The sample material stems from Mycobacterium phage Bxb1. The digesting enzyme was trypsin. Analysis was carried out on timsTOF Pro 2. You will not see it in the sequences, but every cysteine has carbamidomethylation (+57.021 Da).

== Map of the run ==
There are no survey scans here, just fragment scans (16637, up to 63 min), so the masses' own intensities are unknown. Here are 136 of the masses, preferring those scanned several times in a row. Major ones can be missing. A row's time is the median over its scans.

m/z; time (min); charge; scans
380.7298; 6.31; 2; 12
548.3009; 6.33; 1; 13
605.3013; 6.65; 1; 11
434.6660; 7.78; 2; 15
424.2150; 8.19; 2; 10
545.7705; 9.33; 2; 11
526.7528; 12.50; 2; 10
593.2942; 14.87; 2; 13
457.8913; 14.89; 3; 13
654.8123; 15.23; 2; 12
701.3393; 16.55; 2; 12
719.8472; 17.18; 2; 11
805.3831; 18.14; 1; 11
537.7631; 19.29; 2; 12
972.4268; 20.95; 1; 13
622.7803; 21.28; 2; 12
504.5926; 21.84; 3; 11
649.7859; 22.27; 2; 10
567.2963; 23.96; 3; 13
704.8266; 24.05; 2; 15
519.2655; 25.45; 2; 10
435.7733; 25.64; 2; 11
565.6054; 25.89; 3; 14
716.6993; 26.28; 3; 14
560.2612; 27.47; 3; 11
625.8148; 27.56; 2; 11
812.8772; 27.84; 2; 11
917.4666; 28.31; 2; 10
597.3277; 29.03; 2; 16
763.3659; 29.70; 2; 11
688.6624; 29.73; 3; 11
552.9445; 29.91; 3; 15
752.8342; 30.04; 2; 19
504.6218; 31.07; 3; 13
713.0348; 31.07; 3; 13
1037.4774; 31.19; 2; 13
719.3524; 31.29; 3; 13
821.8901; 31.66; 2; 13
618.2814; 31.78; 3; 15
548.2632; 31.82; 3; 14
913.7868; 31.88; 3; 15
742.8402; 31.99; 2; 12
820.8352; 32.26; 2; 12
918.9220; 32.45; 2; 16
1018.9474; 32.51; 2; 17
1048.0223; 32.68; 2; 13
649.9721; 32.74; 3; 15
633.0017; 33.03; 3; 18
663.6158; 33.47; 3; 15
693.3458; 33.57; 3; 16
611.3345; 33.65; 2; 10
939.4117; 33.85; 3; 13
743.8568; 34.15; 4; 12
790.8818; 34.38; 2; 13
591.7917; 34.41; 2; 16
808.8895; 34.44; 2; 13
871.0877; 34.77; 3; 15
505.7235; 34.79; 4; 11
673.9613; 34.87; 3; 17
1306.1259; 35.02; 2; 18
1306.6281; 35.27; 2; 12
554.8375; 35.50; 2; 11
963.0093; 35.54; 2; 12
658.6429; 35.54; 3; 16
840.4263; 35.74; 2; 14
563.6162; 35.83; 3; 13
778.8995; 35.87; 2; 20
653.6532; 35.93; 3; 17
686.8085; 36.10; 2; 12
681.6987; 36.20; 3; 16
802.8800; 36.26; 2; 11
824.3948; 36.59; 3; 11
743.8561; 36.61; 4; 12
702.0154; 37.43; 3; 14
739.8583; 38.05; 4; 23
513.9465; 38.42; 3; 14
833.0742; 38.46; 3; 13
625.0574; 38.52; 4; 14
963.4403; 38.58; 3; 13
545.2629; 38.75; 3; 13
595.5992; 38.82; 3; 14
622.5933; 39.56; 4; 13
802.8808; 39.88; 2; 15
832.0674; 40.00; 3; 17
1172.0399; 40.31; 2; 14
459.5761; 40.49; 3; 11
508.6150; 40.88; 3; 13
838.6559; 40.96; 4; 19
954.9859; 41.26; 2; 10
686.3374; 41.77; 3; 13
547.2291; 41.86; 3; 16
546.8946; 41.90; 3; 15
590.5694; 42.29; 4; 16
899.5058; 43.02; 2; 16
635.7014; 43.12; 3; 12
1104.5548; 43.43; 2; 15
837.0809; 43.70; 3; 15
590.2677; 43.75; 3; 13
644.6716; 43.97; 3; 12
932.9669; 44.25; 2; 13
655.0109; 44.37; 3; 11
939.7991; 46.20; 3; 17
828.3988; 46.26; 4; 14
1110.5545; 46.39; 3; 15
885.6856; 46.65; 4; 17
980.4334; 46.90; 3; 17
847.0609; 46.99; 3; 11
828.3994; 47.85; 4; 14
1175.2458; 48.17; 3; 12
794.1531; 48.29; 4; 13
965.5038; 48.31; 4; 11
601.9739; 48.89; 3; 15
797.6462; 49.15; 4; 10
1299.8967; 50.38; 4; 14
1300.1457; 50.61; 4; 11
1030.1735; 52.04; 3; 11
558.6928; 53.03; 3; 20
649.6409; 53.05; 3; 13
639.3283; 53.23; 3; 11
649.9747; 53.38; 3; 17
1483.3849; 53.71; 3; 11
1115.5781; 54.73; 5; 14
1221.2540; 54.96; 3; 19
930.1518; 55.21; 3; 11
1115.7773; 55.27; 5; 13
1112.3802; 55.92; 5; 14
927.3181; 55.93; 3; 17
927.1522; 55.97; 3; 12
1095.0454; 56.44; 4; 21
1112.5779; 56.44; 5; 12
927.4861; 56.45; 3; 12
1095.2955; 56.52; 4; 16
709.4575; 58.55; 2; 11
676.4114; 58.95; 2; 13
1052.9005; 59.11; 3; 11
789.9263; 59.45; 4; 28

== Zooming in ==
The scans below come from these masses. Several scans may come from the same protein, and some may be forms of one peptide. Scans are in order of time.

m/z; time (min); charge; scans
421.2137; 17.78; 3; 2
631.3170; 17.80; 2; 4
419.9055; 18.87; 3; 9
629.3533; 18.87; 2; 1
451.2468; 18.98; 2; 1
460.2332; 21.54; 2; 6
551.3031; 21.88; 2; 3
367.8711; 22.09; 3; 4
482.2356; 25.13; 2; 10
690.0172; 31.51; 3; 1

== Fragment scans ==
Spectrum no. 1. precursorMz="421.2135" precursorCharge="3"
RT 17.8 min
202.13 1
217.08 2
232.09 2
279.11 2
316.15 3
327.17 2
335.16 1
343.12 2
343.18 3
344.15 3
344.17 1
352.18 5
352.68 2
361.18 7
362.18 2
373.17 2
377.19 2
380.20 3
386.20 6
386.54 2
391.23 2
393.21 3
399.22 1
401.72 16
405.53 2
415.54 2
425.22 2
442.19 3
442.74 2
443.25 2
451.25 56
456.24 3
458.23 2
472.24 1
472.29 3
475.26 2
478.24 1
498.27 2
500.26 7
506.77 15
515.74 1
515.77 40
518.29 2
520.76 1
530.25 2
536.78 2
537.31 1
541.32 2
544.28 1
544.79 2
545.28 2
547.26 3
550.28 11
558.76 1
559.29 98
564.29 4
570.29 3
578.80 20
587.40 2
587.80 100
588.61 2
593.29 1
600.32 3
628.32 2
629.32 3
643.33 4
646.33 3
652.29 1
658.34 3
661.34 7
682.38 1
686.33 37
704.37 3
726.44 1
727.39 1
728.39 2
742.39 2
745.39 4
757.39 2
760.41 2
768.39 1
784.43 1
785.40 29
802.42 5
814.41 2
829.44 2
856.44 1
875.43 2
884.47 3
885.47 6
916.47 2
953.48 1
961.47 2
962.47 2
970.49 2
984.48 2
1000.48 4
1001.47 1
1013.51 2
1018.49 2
Labelled peaks: y3 +GER 361.18 | y5^2+ +WR 352.18 | y6 +V 802.42 | y6^2+ 401.72 | y7^2+ +V 451.25 | y8^2+ +E 515.77 | y9^2+ +S 559.29 | y10^2+ +G 587.80 | b3 +SGS 232.09 | y3-NH3 344.15 | y4-NH3 500.26 | y5-NH3 686.33 | y5-H2O^2+ 343.18 | y6-H2O 784.43 | y6-NH3 785.40 | y6-NH3^2+ 393.21 | y7-NH3 884.47 | y7-NH3^2+ 442.74 | y8-NH3 1013.51 | y8-H2O^2+ 506.77 | y9-H2O^2+ 550.28 | y10-H2O^2+ 578.80 | b4-H2O 343.12 | b5-H2O 442.19 | prec-NH3^3+ 415.54 | int(SE) 217.08 | int(SEV) 316.15 | int(GSEV) 373.17 | int(VVWR) 541.32
Call: SGSEVVWRGER (firm, 99%)
Source protein: Head-to-tail stopper (16, Q9B0A5)

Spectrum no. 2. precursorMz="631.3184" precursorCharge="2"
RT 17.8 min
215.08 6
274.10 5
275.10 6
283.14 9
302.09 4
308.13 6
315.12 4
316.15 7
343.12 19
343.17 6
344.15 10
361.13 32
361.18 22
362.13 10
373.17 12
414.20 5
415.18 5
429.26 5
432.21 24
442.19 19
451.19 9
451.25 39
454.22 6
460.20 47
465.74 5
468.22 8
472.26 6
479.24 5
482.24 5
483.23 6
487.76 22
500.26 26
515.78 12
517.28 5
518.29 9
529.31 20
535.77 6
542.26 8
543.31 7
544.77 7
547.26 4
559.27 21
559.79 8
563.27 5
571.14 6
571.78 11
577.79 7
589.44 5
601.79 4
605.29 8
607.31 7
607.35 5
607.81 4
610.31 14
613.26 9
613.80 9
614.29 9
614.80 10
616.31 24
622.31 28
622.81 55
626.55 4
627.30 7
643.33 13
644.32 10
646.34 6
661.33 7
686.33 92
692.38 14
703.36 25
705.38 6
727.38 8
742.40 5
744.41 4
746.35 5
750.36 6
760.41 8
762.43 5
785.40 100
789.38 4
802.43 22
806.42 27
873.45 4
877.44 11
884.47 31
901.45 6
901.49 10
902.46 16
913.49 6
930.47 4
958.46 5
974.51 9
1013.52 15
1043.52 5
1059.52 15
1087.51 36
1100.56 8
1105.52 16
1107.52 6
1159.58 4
The same neutral mass as scan 1, at another charge and at about the same time. Shared peaks include that scan's y3, y6, y7^2+ and y8^2+.
Labelled peaks: y3 +GER 361.18 | y4 +R 517.28 | y5 +W 703.36 | y6 +V 802.43 | y7 +V 901.49 | y7^2+ 451.25 | y8^2+ +E 515.78 | b4 361.13 | b5 +V 460.20 | b6 +V 559.27 | b8 +WR 901.45 | b9 +G 958.46 | b10 +E 1087.51 | y3-H2O 343.17 | y3-NH3 344.15 | y4-NH3 500.26 | y5-NH3 686.33 | y6-NH3 785.40 | y7-NH3 884.47 | y8-NH3 1013.52 | b4-H2O 343.12 | b5-H2O 442.19 | a5 432.21 | a8 873.45 | a9 930.47 | a10 1059.52 | prec-H2O^2+ 622.31 | prec-NH3^2+ 622.81 | int(GSE) 274.10 | int(SEV) 316.15 | int(GSEV) 373.17
Call: SGSEVVWRGER (firm, 99%)
Source protein: Head-to-tail stopper (16, Q9B0A5)

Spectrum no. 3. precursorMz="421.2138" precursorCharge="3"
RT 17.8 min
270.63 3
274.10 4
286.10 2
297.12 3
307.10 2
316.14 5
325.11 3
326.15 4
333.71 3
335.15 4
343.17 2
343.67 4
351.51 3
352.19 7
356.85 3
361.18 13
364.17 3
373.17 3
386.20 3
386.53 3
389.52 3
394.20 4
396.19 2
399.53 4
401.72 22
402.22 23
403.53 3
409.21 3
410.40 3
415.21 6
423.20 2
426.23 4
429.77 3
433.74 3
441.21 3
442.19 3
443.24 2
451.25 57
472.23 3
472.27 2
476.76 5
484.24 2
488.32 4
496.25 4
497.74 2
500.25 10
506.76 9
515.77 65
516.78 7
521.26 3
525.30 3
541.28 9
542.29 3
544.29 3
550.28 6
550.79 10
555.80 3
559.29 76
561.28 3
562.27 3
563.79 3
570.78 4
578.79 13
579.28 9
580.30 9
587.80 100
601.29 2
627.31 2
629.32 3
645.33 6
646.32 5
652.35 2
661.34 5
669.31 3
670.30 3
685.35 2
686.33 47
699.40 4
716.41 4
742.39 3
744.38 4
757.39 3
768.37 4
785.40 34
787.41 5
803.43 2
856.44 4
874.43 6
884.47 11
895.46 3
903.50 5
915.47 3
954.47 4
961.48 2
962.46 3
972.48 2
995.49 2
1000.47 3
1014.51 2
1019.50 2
The same precursor as scan 1 and at about the same time. Shared peaks include scan 1's y3, y5^2+, y6^2+, y7^2+, y8^2+, y9^2+ and y10^2+.
Labelled peaks: y3 +GER 361.18 | y5^2+ +WR 352.19 | y6^2+ +V 401.72 | y7^2+ +V 451.25 | y8^2+ +E 515.77 | y9^2+ +S 559.29 | y10^2+ +G 587.80 | y3-H2O 343.17 | y4-NH3 500.25 | y5-H2O 685.35 | y5-NH3 686.33 | y5-NH3^2+ 343.67 | y6-NH3 785.40 | y7-NH3 884.47 | y8-H2O^2+ 506.76 | y9-H2O^2+ 550.28 | y10-H2O^2+ 578.79 | y10-NH3^2+ 579.28 | b5-H2O 442.19 | prec-H2O^3+ 415.21 | int(GSE) 274.10 | int(GSEV) 373.17
Call: SGSEVVWRGER (firm, 99%)
Source protein: Head-to-tail stopper (16, Q9B0A5)

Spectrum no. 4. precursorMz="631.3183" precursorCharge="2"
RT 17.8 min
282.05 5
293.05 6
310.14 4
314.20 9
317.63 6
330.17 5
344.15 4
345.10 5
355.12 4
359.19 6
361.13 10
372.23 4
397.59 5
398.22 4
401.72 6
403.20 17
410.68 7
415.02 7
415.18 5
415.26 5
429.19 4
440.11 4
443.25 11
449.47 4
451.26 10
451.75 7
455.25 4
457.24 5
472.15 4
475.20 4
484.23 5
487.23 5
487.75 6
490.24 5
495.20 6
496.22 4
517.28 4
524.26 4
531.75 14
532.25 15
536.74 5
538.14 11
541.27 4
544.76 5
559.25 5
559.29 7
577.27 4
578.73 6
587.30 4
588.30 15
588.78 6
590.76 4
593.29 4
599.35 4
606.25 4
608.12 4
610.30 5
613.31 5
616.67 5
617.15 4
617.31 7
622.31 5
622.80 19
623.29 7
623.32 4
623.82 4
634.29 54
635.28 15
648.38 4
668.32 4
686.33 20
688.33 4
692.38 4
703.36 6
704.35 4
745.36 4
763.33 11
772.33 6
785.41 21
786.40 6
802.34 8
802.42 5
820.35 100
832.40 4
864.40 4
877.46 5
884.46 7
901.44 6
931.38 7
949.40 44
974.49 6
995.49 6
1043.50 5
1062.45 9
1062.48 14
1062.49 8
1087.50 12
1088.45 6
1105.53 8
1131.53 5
The same precursor as scan 2 and at about the same time. Shared peaks include that scan's b4, b8, b10, y4, y5, y6 and y7^2+.
Labelled peaks: y4 517.28 | y5 +W 703.36 | y6 +V 802.42 | y6^2+ 401.72 | y7^2+ +V 451.26 | y9^2+ +SE 559.29 | b4 361.13 | b7 +VVW 745.36 | b8 +R 901.44 | b10 +GE 1087.50 | y3-NH3 344.15 | y5-NH3 686.33 | y6-NH3 785.41 | y7-NH3 884.46 | b6-H2O 541.27 | prec-H2O^2+ 622.31 | prec-NH3^2+ 622.80
Call: SGSEVVWRGER (firm, 99%)
Source protein: Head-to-tail stopper (16, Q9B0A5)
Likely also present: SLLEGEGSSGGGGR [z=2] - b3 314.20 | y5 403.20 | b4 443.25 | y7 577.27 | y8 634.29 | y9 763.33 | y10 820.35 | y11 949.40 | y12 1062.48

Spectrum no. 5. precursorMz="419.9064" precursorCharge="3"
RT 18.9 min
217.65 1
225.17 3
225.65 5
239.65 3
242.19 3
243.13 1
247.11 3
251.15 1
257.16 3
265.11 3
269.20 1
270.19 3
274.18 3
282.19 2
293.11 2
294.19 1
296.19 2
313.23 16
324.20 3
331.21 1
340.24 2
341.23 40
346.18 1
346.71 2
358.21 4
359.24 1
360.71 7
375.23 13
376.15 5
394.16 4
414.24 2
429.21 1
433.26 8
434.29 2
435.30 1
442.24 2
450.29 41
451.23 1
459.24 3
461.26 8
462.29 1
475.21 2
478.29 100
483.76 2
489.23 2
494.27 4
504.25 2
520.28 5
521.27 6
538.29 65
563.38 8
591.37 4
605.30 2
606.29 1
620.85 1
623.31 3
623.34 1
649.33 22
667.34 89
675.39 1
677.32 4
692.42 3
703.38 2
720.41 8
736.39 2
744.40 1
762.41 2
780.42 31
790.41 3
Labelled peaks: y2 +VR 274.18 | y3 +T 375.23 | y4 +Y 538.29 | y5 +E 667.34 | y6 +L 780.42 | y7^2+ +H 459.24 | b2 +RI 270.19 | b3 +A 341.23 | b4 +H 478.29 | b4^2+ 239.65 | b5 +L 591.37 | b5^2+ 296.19 | b6 +E 720.41 | b6^2+ 360.71 | b7^2+ +Y 442.24 | y2-NH3 257.16 | y3-NH3 358.21 | y4-H2O 520.28 | y4-NH3 521.27 | y5-H2O 649.33 | y6-H2O 762.41 | b3-NH3 324.20 | b4-NH3 461.26 | b6-NH3 703.38 | b8-H2O^2+ 483.76 | a2 242.19 | a3 313.23 | a4 450.29 | a5 563.38 | a6 692.42 | int(LE) 243.13 | int(YT-H2O) 247.11 | int(HL) 251.15 | int(YT) 265.11 | int(EY) 293.11 | int(EYT-H2O) 376.15 | int(EYT) 394.16 | int(AHLE) 451.23
Call: RIAHLEYTVR (firm, 99%)
Source protein: Head-to-tail stopper (16, Q9B0A5)

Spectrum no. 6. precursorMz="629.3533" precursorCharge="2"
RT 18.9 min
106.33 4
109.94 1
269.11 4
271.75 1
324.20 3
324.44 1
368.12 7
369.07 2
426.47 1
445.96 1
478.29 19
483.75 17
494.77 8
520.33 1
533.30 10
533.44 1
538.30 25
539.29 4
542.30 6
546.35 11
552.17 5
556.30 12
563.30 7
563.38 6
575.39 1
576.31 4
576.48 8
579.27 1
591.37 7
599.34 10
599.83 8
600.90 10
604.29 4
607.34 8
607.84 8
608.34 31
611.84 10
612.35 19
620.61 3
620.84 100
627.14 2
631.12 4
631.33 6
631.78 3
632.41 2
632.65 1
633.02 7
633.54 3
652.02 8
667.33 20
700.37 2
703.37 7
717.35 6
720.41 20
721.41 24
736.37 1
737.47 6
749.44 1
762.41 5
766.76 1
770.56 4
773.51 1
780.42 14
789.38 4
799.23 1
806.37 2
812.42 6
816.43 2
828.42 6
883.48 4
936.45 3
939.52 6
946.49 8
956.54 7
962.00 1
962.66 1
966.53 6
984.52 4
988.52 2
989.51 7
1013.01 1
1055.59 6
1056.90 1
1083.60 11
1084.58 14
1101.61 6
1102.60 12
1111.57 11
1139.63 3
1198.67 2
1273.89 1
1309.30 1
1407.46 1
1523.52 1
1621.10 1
Same neutral mass as scan 5, in a different charge state and at about the same time. The peaks in common include that scan's b4, b5, b6, y4, y5 and y6.
Labelled peaks: y4 538.30 | y5 +E 667.33 | y6 +L 780.42 | y8 +AH 988.52 | y8^2+ 494.77 | y9 +I 1101.61 | b4 478.29 | b5 +L 591.37 | b6 +E 720.41 | b7 +Y 883.48 | b8 +T 984.52 | b9 +V 1083.60 | b9^2+ 542.30 | y6-H2O 762.41 | y9-NH3 1084.58 | b3-NH3 324.20 | b8-H2O 966.53 | b8-H2O^2+ 483.75 | b9-H2O^2+ 533.30 | a5 563.38 | a9 1055.59 | prec-NH3^2+ 620.84
Call: RIAHLEYTVR (firm, 99%)
Source protein: Head-to-tail stopper (16, Q9B0A5)

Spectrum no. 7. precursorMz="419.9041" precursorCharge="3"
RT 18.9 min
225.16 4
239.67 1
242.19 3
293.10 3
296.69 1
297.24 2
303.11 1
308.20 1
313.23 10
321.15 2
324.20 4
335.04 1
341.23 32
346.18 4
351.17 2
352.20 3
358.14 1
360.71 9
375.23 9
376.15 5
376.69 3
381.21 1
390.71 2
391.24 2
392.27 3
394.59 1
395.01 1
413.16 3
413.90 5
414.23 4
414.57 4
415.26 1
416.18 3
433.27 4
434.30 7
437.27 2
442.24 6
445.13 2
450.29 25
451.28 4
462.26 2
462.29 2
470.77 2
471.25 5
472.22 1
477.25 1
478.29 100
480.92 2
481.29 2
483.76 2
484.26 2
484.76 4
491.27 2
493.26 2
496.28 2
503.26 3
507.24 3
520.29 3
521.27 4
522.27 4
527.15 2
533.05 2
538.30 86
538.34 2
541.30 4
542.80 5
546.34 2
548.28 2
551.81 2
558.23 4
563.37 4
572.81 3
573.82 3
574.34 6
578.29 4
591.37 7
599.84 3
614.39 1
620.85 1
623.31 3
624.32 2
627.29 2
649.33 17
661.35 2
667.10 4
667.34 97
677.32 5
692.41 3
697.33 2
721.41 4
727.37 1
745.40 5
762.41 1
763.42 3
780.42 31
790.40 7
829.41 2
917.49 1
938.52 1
Same neutral mass as scan 6, in a different charge state and at about the same time. Shared peaks include that scan's b4, b5, y4, y5 and y6.
Labelled peaks: y3 +TVR 375.23 | y4 +Y 538.30 | y5 +E 667.34 | y6 +L 780.42 | y6^2+ 390.71 | y7 +H 917.49 | b3 +RIA 341.23 | b4 +H 478.29 | b5 +L 591.37 | b6^2+ +E 360.71 | b7^2+ +Y 442.24 | y4-H2O 520.29 | y4-NH3 521.27 | y5-H2O 649.33 | y6-H2O 762.41 | y9-NH3^2+ 542.80 | b3-NH3 324.20 | b5-NH3 574.34 | b6-NH3^2+ 352.20 | b8-H2O^2+ 483.76 | a2 242.19 | a3 313.23 | a4 450.29 | a5 563.37 | prec-H2O^3+ 413.90 | prec-NH3^3+ 414.23 | int(LEYT) 507.24 | b8-H2O^2+ 13C 484.26
Call: RIAHLEYTVR (firm, 99%)
Source protein: Head-to-tail stopper (16, Q9B0A5)

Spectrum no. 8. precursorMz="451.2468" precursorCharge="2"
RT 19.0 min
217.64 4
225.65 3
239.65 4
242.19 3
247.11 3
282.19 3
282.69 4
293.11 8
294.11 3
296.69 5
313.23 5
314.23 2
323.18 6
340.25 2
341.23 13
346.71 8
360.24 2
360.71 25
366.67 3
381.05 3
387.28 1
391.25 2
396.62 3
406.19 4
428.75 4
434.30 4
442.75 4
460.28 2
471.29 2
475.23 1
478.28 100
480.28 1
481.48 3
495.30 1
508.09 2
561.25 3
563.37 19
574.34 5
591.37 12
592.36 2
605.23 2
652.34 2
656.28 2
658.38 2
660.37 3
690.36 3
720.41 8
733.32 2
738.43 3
Relative to scan 7, the neutral mass is about 356.21 Da lighter. The peaks in common include scan 7's b3, b4, b5 and b6^2+.
Labelled peaks: b3 +RIA 341.23 | b4 +H 478.28 | b4^2+ 239.65 | b5 +L 591.37 | b6 +E 720.41 | b6^2+ 360.71 | y2-H2O 293.11 | b4-H2O 460.28 | b5-NH3 574.34 | a2 242.19 | a3 313.23 | a5 563.37
Call: RIAHLEY (tentative, 60%)
Source protein: Head-to-tail stopper (16, Q9B0A5), if the peptide is right

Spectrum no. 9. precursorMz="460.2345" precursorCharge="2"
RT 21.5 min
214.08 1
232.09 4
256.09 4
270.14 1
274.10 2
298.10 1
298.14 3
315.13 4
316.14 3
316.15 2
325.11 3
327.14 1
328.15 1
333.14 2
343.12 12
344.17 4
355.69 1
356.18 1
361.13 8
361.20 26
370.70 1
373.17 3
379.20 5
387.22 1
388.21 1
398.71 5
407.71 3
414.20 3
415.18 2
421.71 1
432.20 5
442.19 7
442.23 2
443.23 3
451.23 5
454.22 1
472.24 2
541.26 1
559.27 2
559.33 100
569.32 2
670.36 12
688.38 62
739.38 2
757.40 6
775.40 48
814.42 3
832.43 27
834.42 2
Compared with scan 4, the neutral mass is about 342.17 Da lighter. Recurring here: scan 4's b4. Shifted by that mass, divided by the ion's charge: that scan's b8 to 559.27 (b6 here), y5 to 361.20 (y2 here), y9^2+ to 388.21 (y6^2+ here).
Labelled peaks: y2 +WR 361.20 | y4 +VV 559.33 | y5 +E 688.38 | y6 +S 775.40 | y6^2+ 388.21 | y7 +G 832.43 | b3 +SGS 232.09 | b4 +E 361.13 | b6 +VV 559.27 | y2-NH3 344.17 | y5-H2O 670.36 | y6-H2O 757.40 | y6-H2O^2+ 379.20 | y7-H2O 814.42 | y7-H2O^2+ 407.71 | b3-H2O 214.08 | b4-H2O 343.12 | b5-H2O 442.19 | b6-H2O 541.26 | a4 333.14 | prec-H2O^2+ 451.23 | int(GSE-H2O) 256.09 | int(GSE) 274.10 | int(SEV-H2O) 298.14 | int(SEV) 316.15 | int(GSEV) 373.17
Call: SGSEVVWR (firm, 99%)
Source protein: Head-to-tail stopper (16, Q9B0A5)

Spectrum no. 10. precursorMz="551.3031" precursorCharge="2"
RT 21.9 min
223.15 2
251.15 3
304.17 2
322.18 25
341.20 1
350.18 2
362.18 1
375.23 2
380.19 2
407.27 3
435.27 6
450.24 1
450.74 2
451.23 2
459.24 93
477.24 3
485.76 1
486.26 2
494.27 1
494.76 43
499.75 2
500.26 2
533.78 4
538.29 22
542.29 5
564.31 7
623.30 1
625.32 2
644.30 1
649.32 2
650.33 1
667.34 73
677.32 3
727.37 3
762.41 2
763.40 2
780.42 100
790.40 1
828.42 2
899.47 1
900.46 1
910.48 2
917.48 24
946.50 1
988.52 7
Compared with scan 7, this peptide measures about 156.10 Da lighter. Shared peaks include scan 7's y3, y4, y5, y6 and y7. Shifted by that mass: scan 7's b4 to 322.18 (b3 here), b5 to 435.27 (b4 here).
Labelled peaks: y3 +TVR 375.23 | y4 +Y 538.29 | y5 +E 667.34 | y6 +L 780.42 | y7 +H 917.48 | y7^2+ 459.24 | y8 +A 988.52 | y8^2+ 494.76 | b3 +IAH 322.18 | b4 +L 435.27 | b5 +E 564.31 | b6 +Y 727.37 | b7 +T 828.42 | y5-H2O 649.32 | y6-H2O 762.41 | y6-NH3 763.40 | y7-H2O 899.47 | y7-NH3 900.46 | y7-H2O^2+ 450.24 | y8-H2O^2+ 485.76 | b3-H2O 304.17 | a4 407.27 | prec-H2O^2+ 542.29 | int(HL-CO) 223.15 | int(HL) 251.15 | int(HLE-H2O) 362.18 | int(HLE) 380.19 | int(AHLE) 451.23
Call: IAHLEYTVR (firm, 99%)
Source protein: Head-to-tail stopper (16, Q9B0A5)

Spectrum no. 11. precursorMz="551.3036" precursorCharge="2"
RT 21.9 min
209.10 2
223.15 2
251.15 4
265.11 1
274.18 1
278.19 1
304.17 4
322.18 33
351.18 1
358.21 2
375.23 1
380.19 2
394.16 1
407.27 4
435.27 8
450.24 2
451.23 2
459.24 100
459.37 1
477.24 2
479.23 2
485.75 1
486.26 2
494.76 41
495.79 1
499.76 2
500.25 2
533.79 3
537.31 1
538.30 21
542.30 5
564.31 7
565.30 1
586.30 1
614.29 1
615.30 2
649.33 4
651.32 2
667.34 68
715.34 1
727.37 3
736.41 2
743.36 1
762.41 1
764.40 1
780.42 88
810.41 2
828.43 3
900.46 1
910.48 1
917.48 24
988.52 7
Same precursor as scan 10 and at about the same time. The peaks in common include scan 10's y3, y4, y5, y6, y7, y7^2+, y8 and y8^2+.
Labelled peaks: y2 +VR 274.18 | y3 +T 375.23 | y4 +Y 538.30 | y5 +E 667.34 | y6 +L 780.42 | y7 +H 917.48 | y7^2+ 459.24 | y8 +A 988.52 | y8^2+ 494.76 | b3 +IAH 322.18 | b4 +L 435.27 | b5 +E 564.31 | b6 +Y 727.37 | b7 +T 828.43 | y5-H2O 649.33 | y6-H2O 762.41 | y7-NH3 900.46 | y7-H2O^2+ 450.24 | y8-H2O^2+ 485.75 | b3-H2O 304.17 | b7-H2O 810.41 | a4 407.27 | prec-H2O^2+ 542.30 | int(AH) 209.10 | int(HL-CO) 223.15 | int(HL) 251.15 | int(EYT) 394.16 | int(AHLE) 451.23
Call: IAHLEYTVR (firm, 99%)
Source protein: Head-to-tail stopper (16, Q9B0A5)

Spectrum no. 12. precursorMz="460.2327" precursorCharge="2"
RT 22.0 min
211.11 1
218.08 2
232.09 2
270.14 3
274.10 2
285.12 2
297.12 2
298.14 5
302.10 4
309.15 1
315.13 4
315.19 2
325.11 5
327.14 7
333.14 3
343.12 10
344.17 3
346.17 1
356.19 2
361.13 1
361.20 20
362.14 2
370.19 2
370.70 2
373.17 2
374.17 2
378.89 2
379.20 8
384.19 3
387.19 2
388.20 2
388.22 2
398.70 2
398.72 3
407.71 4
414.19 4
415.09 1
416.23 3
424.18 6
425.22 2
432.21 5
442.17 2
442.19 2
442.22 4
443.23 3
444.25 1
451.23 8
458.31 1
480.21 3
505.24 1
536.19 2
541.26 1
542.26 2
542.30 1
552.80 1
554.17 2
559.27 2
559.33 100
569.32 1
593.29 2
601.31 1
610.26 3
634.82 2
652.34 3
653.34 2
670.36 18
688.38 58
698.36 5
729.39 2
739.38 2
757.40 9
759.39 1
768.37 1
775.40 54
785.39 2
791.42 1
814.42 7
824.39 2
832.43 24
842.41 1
Same precursor as scan 9 and at about the same time. Recurring here: that scan's b4, b6, y2, y4, y5, y6, y6^2+ and y7.
Labelled peaks: y2 +WR 361.20 | y4 +VV 559.33 | y5 +E 688.38 | y6 +S 775.40 | y6^2+ 388.20 | y7 +G 832.43 | b3 +SGS 232.09 | b4 +E 361.13 | b6 +VV 559.27 | y2-NH3 344.17 | y3-NH3 443.23 | y4-NH3 542.30 | y5-H2O 670.36 | y6-H2O 757.40 | y6-H2O^2+ 379.20 | y7-H2O 814.42 | y7-H2O^2+ 407.71 | b4-H2O 343.12 | b5-H2O 442.19 | b6-H2O 541.26 | a4 333.14 | prec-H2O^2+ 451.23
Call: SGSEVVWR (firm, 99%)
Source protein: Head-to-tail stopper (16, Q9B0A5)

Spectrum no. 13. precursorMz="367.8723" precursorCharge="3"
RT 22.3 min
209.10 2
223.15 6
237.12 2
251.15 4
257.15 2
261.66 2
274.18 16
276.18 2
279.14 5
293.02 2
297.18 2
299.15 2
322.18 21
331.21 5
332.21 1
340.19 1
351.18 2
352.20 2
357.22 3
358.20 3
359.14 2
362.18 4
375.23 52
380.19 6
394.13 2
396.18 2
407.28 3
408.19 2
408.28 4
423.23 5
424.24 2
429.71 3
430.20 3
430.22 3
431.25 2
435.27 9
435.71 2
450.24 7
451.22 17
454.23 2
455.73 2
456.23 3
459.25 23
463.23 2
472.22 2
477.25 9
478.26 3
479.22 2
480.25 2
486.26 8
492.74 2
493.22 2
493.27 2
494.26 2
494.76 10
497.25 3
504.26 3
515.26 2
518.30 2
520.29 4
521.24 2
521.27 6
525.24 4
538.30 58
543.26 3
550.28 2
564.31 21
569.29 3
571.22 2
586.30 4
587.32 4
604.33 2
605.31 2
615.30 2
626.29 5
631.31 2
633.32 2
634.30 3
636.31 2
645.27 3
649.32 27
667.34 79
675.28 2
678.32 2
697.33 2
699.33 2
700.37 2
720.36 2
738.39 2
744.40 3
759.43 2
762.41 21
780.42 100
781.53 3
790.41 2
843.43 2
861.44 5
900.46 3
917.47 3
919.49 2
Same neutral mass as scan 11, in a different charge state and at about the same time. The peaks in common include scan 11's y2, y3, y4, y5, y6, y7, y7^2+ and y8^2+.
Labelled peaks: y2 +VR 274.18 | y3 +T 375.23 | y4 +Y 538.30 | y5 +E 667.34 | y6 +L 780.42 | y7 +H 917.47 | y7^2+ 459.25 | y8^2+ +A 494.76 | b3 +IAH 322.18 | b4 +L 435.27 | b5 +E 564.31 | y3-H2O 357.22 | y3-NH3 358.20 | y4-H2O 520.29 | y4-NH3 521.27 | y5-H2O 649.32 | y6-H2O 762.41 | y7-NH3 900.46 | y7-H2O^2+ 450.24 | int(AH) 209.10 | int(HL) 251.15 | int(HLE-H2O) 362.18 | int(HLE) 380.19 | int(AHLE) 451.22 | int(EYTV) 493.22 | int(HLEY) 543.26
Call: IAHLEYTVR (firm, 99%)
Source protein: Head-to-tail stopper (16, Q9B0A5)

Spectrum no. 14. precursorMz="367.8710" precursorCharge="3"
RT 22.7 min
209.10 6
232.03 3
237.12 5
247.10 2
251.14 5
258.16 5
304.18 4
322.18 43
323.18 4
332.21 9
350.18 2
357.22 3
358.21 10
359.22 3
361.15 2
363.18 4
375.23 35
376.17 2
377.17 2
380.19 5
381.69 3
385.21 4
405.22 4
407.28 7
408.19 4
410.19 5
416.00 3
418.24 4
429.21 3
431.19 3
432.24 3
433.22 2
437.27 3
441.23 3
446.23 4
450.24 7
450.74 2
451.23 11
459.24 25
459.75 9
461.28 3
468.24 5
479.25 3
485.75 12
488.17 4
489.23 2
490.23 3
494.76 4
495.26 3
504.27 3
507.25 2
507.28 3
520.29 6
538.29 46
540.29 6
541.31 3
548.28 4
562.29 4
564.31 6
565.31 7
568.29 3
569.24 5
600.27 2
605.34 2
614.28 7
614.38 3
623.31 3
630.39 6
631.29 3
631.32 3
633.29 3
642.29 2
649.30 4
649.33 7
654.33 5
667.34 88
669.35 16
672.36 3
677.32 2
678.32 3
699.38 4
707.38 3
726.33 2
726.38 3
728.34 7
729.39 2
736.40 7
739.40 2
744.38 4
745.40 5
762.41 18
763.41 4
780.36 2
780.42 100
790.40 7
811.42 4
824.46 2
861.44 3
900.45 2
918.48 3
Same neutral mass as scan 10, at another charge. Recurring here: that scan's b3, b5, y3, y4, y5, y6, y7^2+ and y8^2+.
Labelled peaks: y3 +TVR 375.23 | y4 +Y 538.29 | y5 +E 667.34 | y6 +L 780.42 | y7^2+ +H 459.24 | y8^2+ +A 494.76 | b3 +IAH 322.18 | b5 +LE 564.31 | y3-H2O 357.22 | y3-NH3 358.21 | y4-H2O 520.29 | y5-H2O 649.33 | y6-H2O 762.41 | y6-NH3 763.41 | y7-NH3 900.45 | y7-H2O^2+ 450.24 | y7-NH3^2+ 450.74 | y8-H2O^2+ 485.75 | b3-H2O 304.18 | int(AH) 209.10 | int(HLE) 380.19 | int(AHLE) 451.23
Call: IAHLEYTVR (firm, 99%)
Source protein: Head-to-tail stopper (16, Q9B0A5)

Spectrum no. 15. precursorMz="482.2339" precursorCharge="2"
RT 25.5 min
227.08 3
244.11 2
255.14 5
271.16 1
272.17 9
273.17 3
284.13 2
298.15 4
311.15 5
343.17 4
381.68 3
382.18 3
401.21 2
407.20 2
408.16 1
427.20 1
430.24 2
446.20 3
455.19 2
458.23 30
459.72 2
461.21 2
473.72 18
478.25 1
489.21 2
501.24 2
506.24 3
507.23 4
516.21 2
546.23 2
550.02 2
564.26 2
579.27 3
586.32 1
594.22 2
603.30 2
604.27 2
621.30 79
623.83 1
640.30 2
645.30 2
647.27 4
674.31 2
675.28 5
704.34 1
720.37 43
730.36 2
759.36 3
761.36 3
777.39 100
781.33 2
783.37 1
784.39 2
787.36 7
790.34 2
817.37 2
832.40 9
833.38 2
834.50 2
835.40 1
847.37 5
Labelled peaks: y2 +PR 272.17 | y3 +E 401.21 | y4 +G 458.23 | y5 +Y 621.30 | y5^2+ 311.15 | y6 +V 720.37 | y7 +G 777.39 | b2 +WG 244.11 | b3 +V 343.17 | b4 +Y 506.24 | y5-NH3 604.27 | prec-NH3^2+ 473.72
Call: WGVYGEPR (firm, 99%)
Source protein: Head-to-tail stopper (16, Q9B0A5)

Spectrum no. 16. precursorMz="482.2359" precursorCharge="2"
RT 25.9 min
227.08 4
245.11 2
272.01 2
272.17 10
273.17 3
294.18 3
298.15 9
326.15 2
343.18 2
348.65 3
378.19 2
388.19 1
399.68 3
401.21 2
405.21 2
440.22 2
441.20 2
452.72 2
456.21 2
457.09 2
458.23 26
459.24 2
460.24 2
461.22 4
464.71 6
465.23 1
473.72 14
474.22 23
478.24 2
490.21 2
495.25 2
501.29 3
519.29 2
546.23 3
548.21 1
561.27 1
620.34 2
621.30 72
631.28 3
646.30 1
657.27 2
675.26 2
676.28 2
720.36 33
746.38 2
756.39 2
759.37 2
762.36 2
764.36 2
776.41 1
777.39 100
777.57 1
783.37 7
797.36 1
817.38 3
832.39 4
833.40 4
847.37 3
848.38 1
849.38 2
Same precursor as scan 15 and at about the same time. Shared peaks include scan 15's b3, y2, y3, y4, y5, y6 and y7.
Labelled peaks: y2 +PR 272.17 | y3 +E 401.21 | y4 +G 458.23 | y5 +Y 621.30 | y6 +V 720.36 | y7 +G 777.39 | b3 +WGV 343.18 | y4-H2O 440.22 | y4-NH3 441.20 | y7-H2O 759.37 | prec-NH3^2+ 473.72
Call: WGVYGEPR (firm, 99%)
Source protein: Head-to-tail stopper (16, Q9B0A5)

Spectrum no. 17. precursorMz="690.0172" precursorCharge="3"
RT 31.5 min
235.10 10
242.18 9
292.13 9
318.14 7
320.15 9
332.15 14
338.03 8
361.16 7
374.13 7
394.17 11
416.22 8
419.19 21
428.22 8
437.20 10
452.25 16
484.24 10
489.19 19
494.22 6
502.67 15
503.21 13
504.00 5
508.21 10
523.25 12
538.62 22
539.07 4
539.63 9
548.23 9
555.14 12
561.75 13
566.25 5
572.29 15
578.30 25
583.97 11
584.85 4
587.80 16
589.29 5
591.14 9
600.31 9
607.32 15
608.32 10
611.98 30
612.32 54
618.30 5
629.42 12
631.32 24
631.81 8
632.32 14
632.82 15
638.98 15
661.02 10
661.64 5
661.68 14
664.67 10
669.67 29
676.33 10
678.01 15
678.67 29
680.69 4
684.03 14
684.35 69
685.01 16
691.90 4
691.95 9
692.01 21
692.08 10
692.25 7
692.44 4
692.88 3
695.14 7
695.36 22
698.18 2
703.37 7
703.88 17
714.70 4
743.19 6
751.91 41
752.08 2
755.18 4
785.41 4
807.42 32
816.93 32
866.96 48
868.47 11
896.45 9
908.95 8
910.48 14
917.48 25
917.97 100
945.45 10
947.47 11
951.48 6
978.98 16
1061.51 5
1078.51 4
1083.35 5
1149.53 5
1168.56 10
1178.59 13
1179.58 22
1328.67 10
Labelled peaks: y5 703.37 | y10^2+ 587.80 | y11^2+ +S 631.32 | y12^2+ +K 695.36 | y13^2+ +L 751.91 | y15^2+ +TE 866.96 | y15^3+ 578.30 | y16^2+ +T 917.48 | y16^3+ 611.98 | b2 +SF 235.10 | b4 +TT 437.20 | b5 +E 566.25 | b7 +LK 807.42 | b9 +SG 951.48 | b17^2+ 947.47 | y6-NH3 785.41 | y16-NH3^2+ 908.95 | b3-H2O 318.14 | b4-H2O 419.19 | b5-H2O 548.23 | b11-H2O 1149.53 | prec-H2O^3+ 684.03 | prec-NH3^3+ 684.35 | int(TTE) 332.15 | y16^3+ 13C 612.32
Call: SFTTELKSGSEVVWRGER (firm, 99%)
Source protein: Head-to-tail stopper (16, Q9B0A5)

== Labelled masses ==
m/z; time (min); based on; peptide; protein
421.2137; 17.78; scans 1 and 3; SGSEVVWRGER; Head-to-tail stopper (Q9B0A5)
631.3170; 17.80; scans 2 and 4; SGSEVVWRGER; Head-to-tail stopper (Q9B0A5)
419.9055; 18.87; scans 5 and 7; RIAHLEYTVR; Head-to-tail stopper (Q9B0A5)
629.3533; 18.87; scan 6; RIAHLEYTVR; Head-to-tail stopper (Q9B0A5)
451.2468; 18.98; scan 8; RIAHLEY (uncertain); Head-to-tail stopper (Q9B0A5), if the peptide is right
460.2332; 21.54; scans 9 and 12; SGSEVVWR; Head-to-tail stopper (Q9B0A5)
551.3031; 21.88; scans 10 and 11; IAHLEYTVR; Head-to-tail stopper (Q9B0A5)
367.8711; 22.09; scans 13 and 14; IAHLEYTVR; Head-to-tail stopper (Q9B0A5)
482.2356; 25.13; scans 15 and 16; WGVYGEPR; Head-to-tail stopper (Q9B0A5)
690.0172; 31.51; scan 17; SFTTELKSGSEVVWRGER; Head-to-tail stopper (Q9B0A5)

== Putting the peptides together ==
- Scans 1, 2, 3, 4, 5, 6, 7, 9, 10, 11, 12, 13, 14, 15, 16 and 17: 6 peptides of Head-to-tail stopper (16, Q9B0A5). These scans cover residues 83-108 and 115-124 of its 126 residues. Scan 8 may belong here too.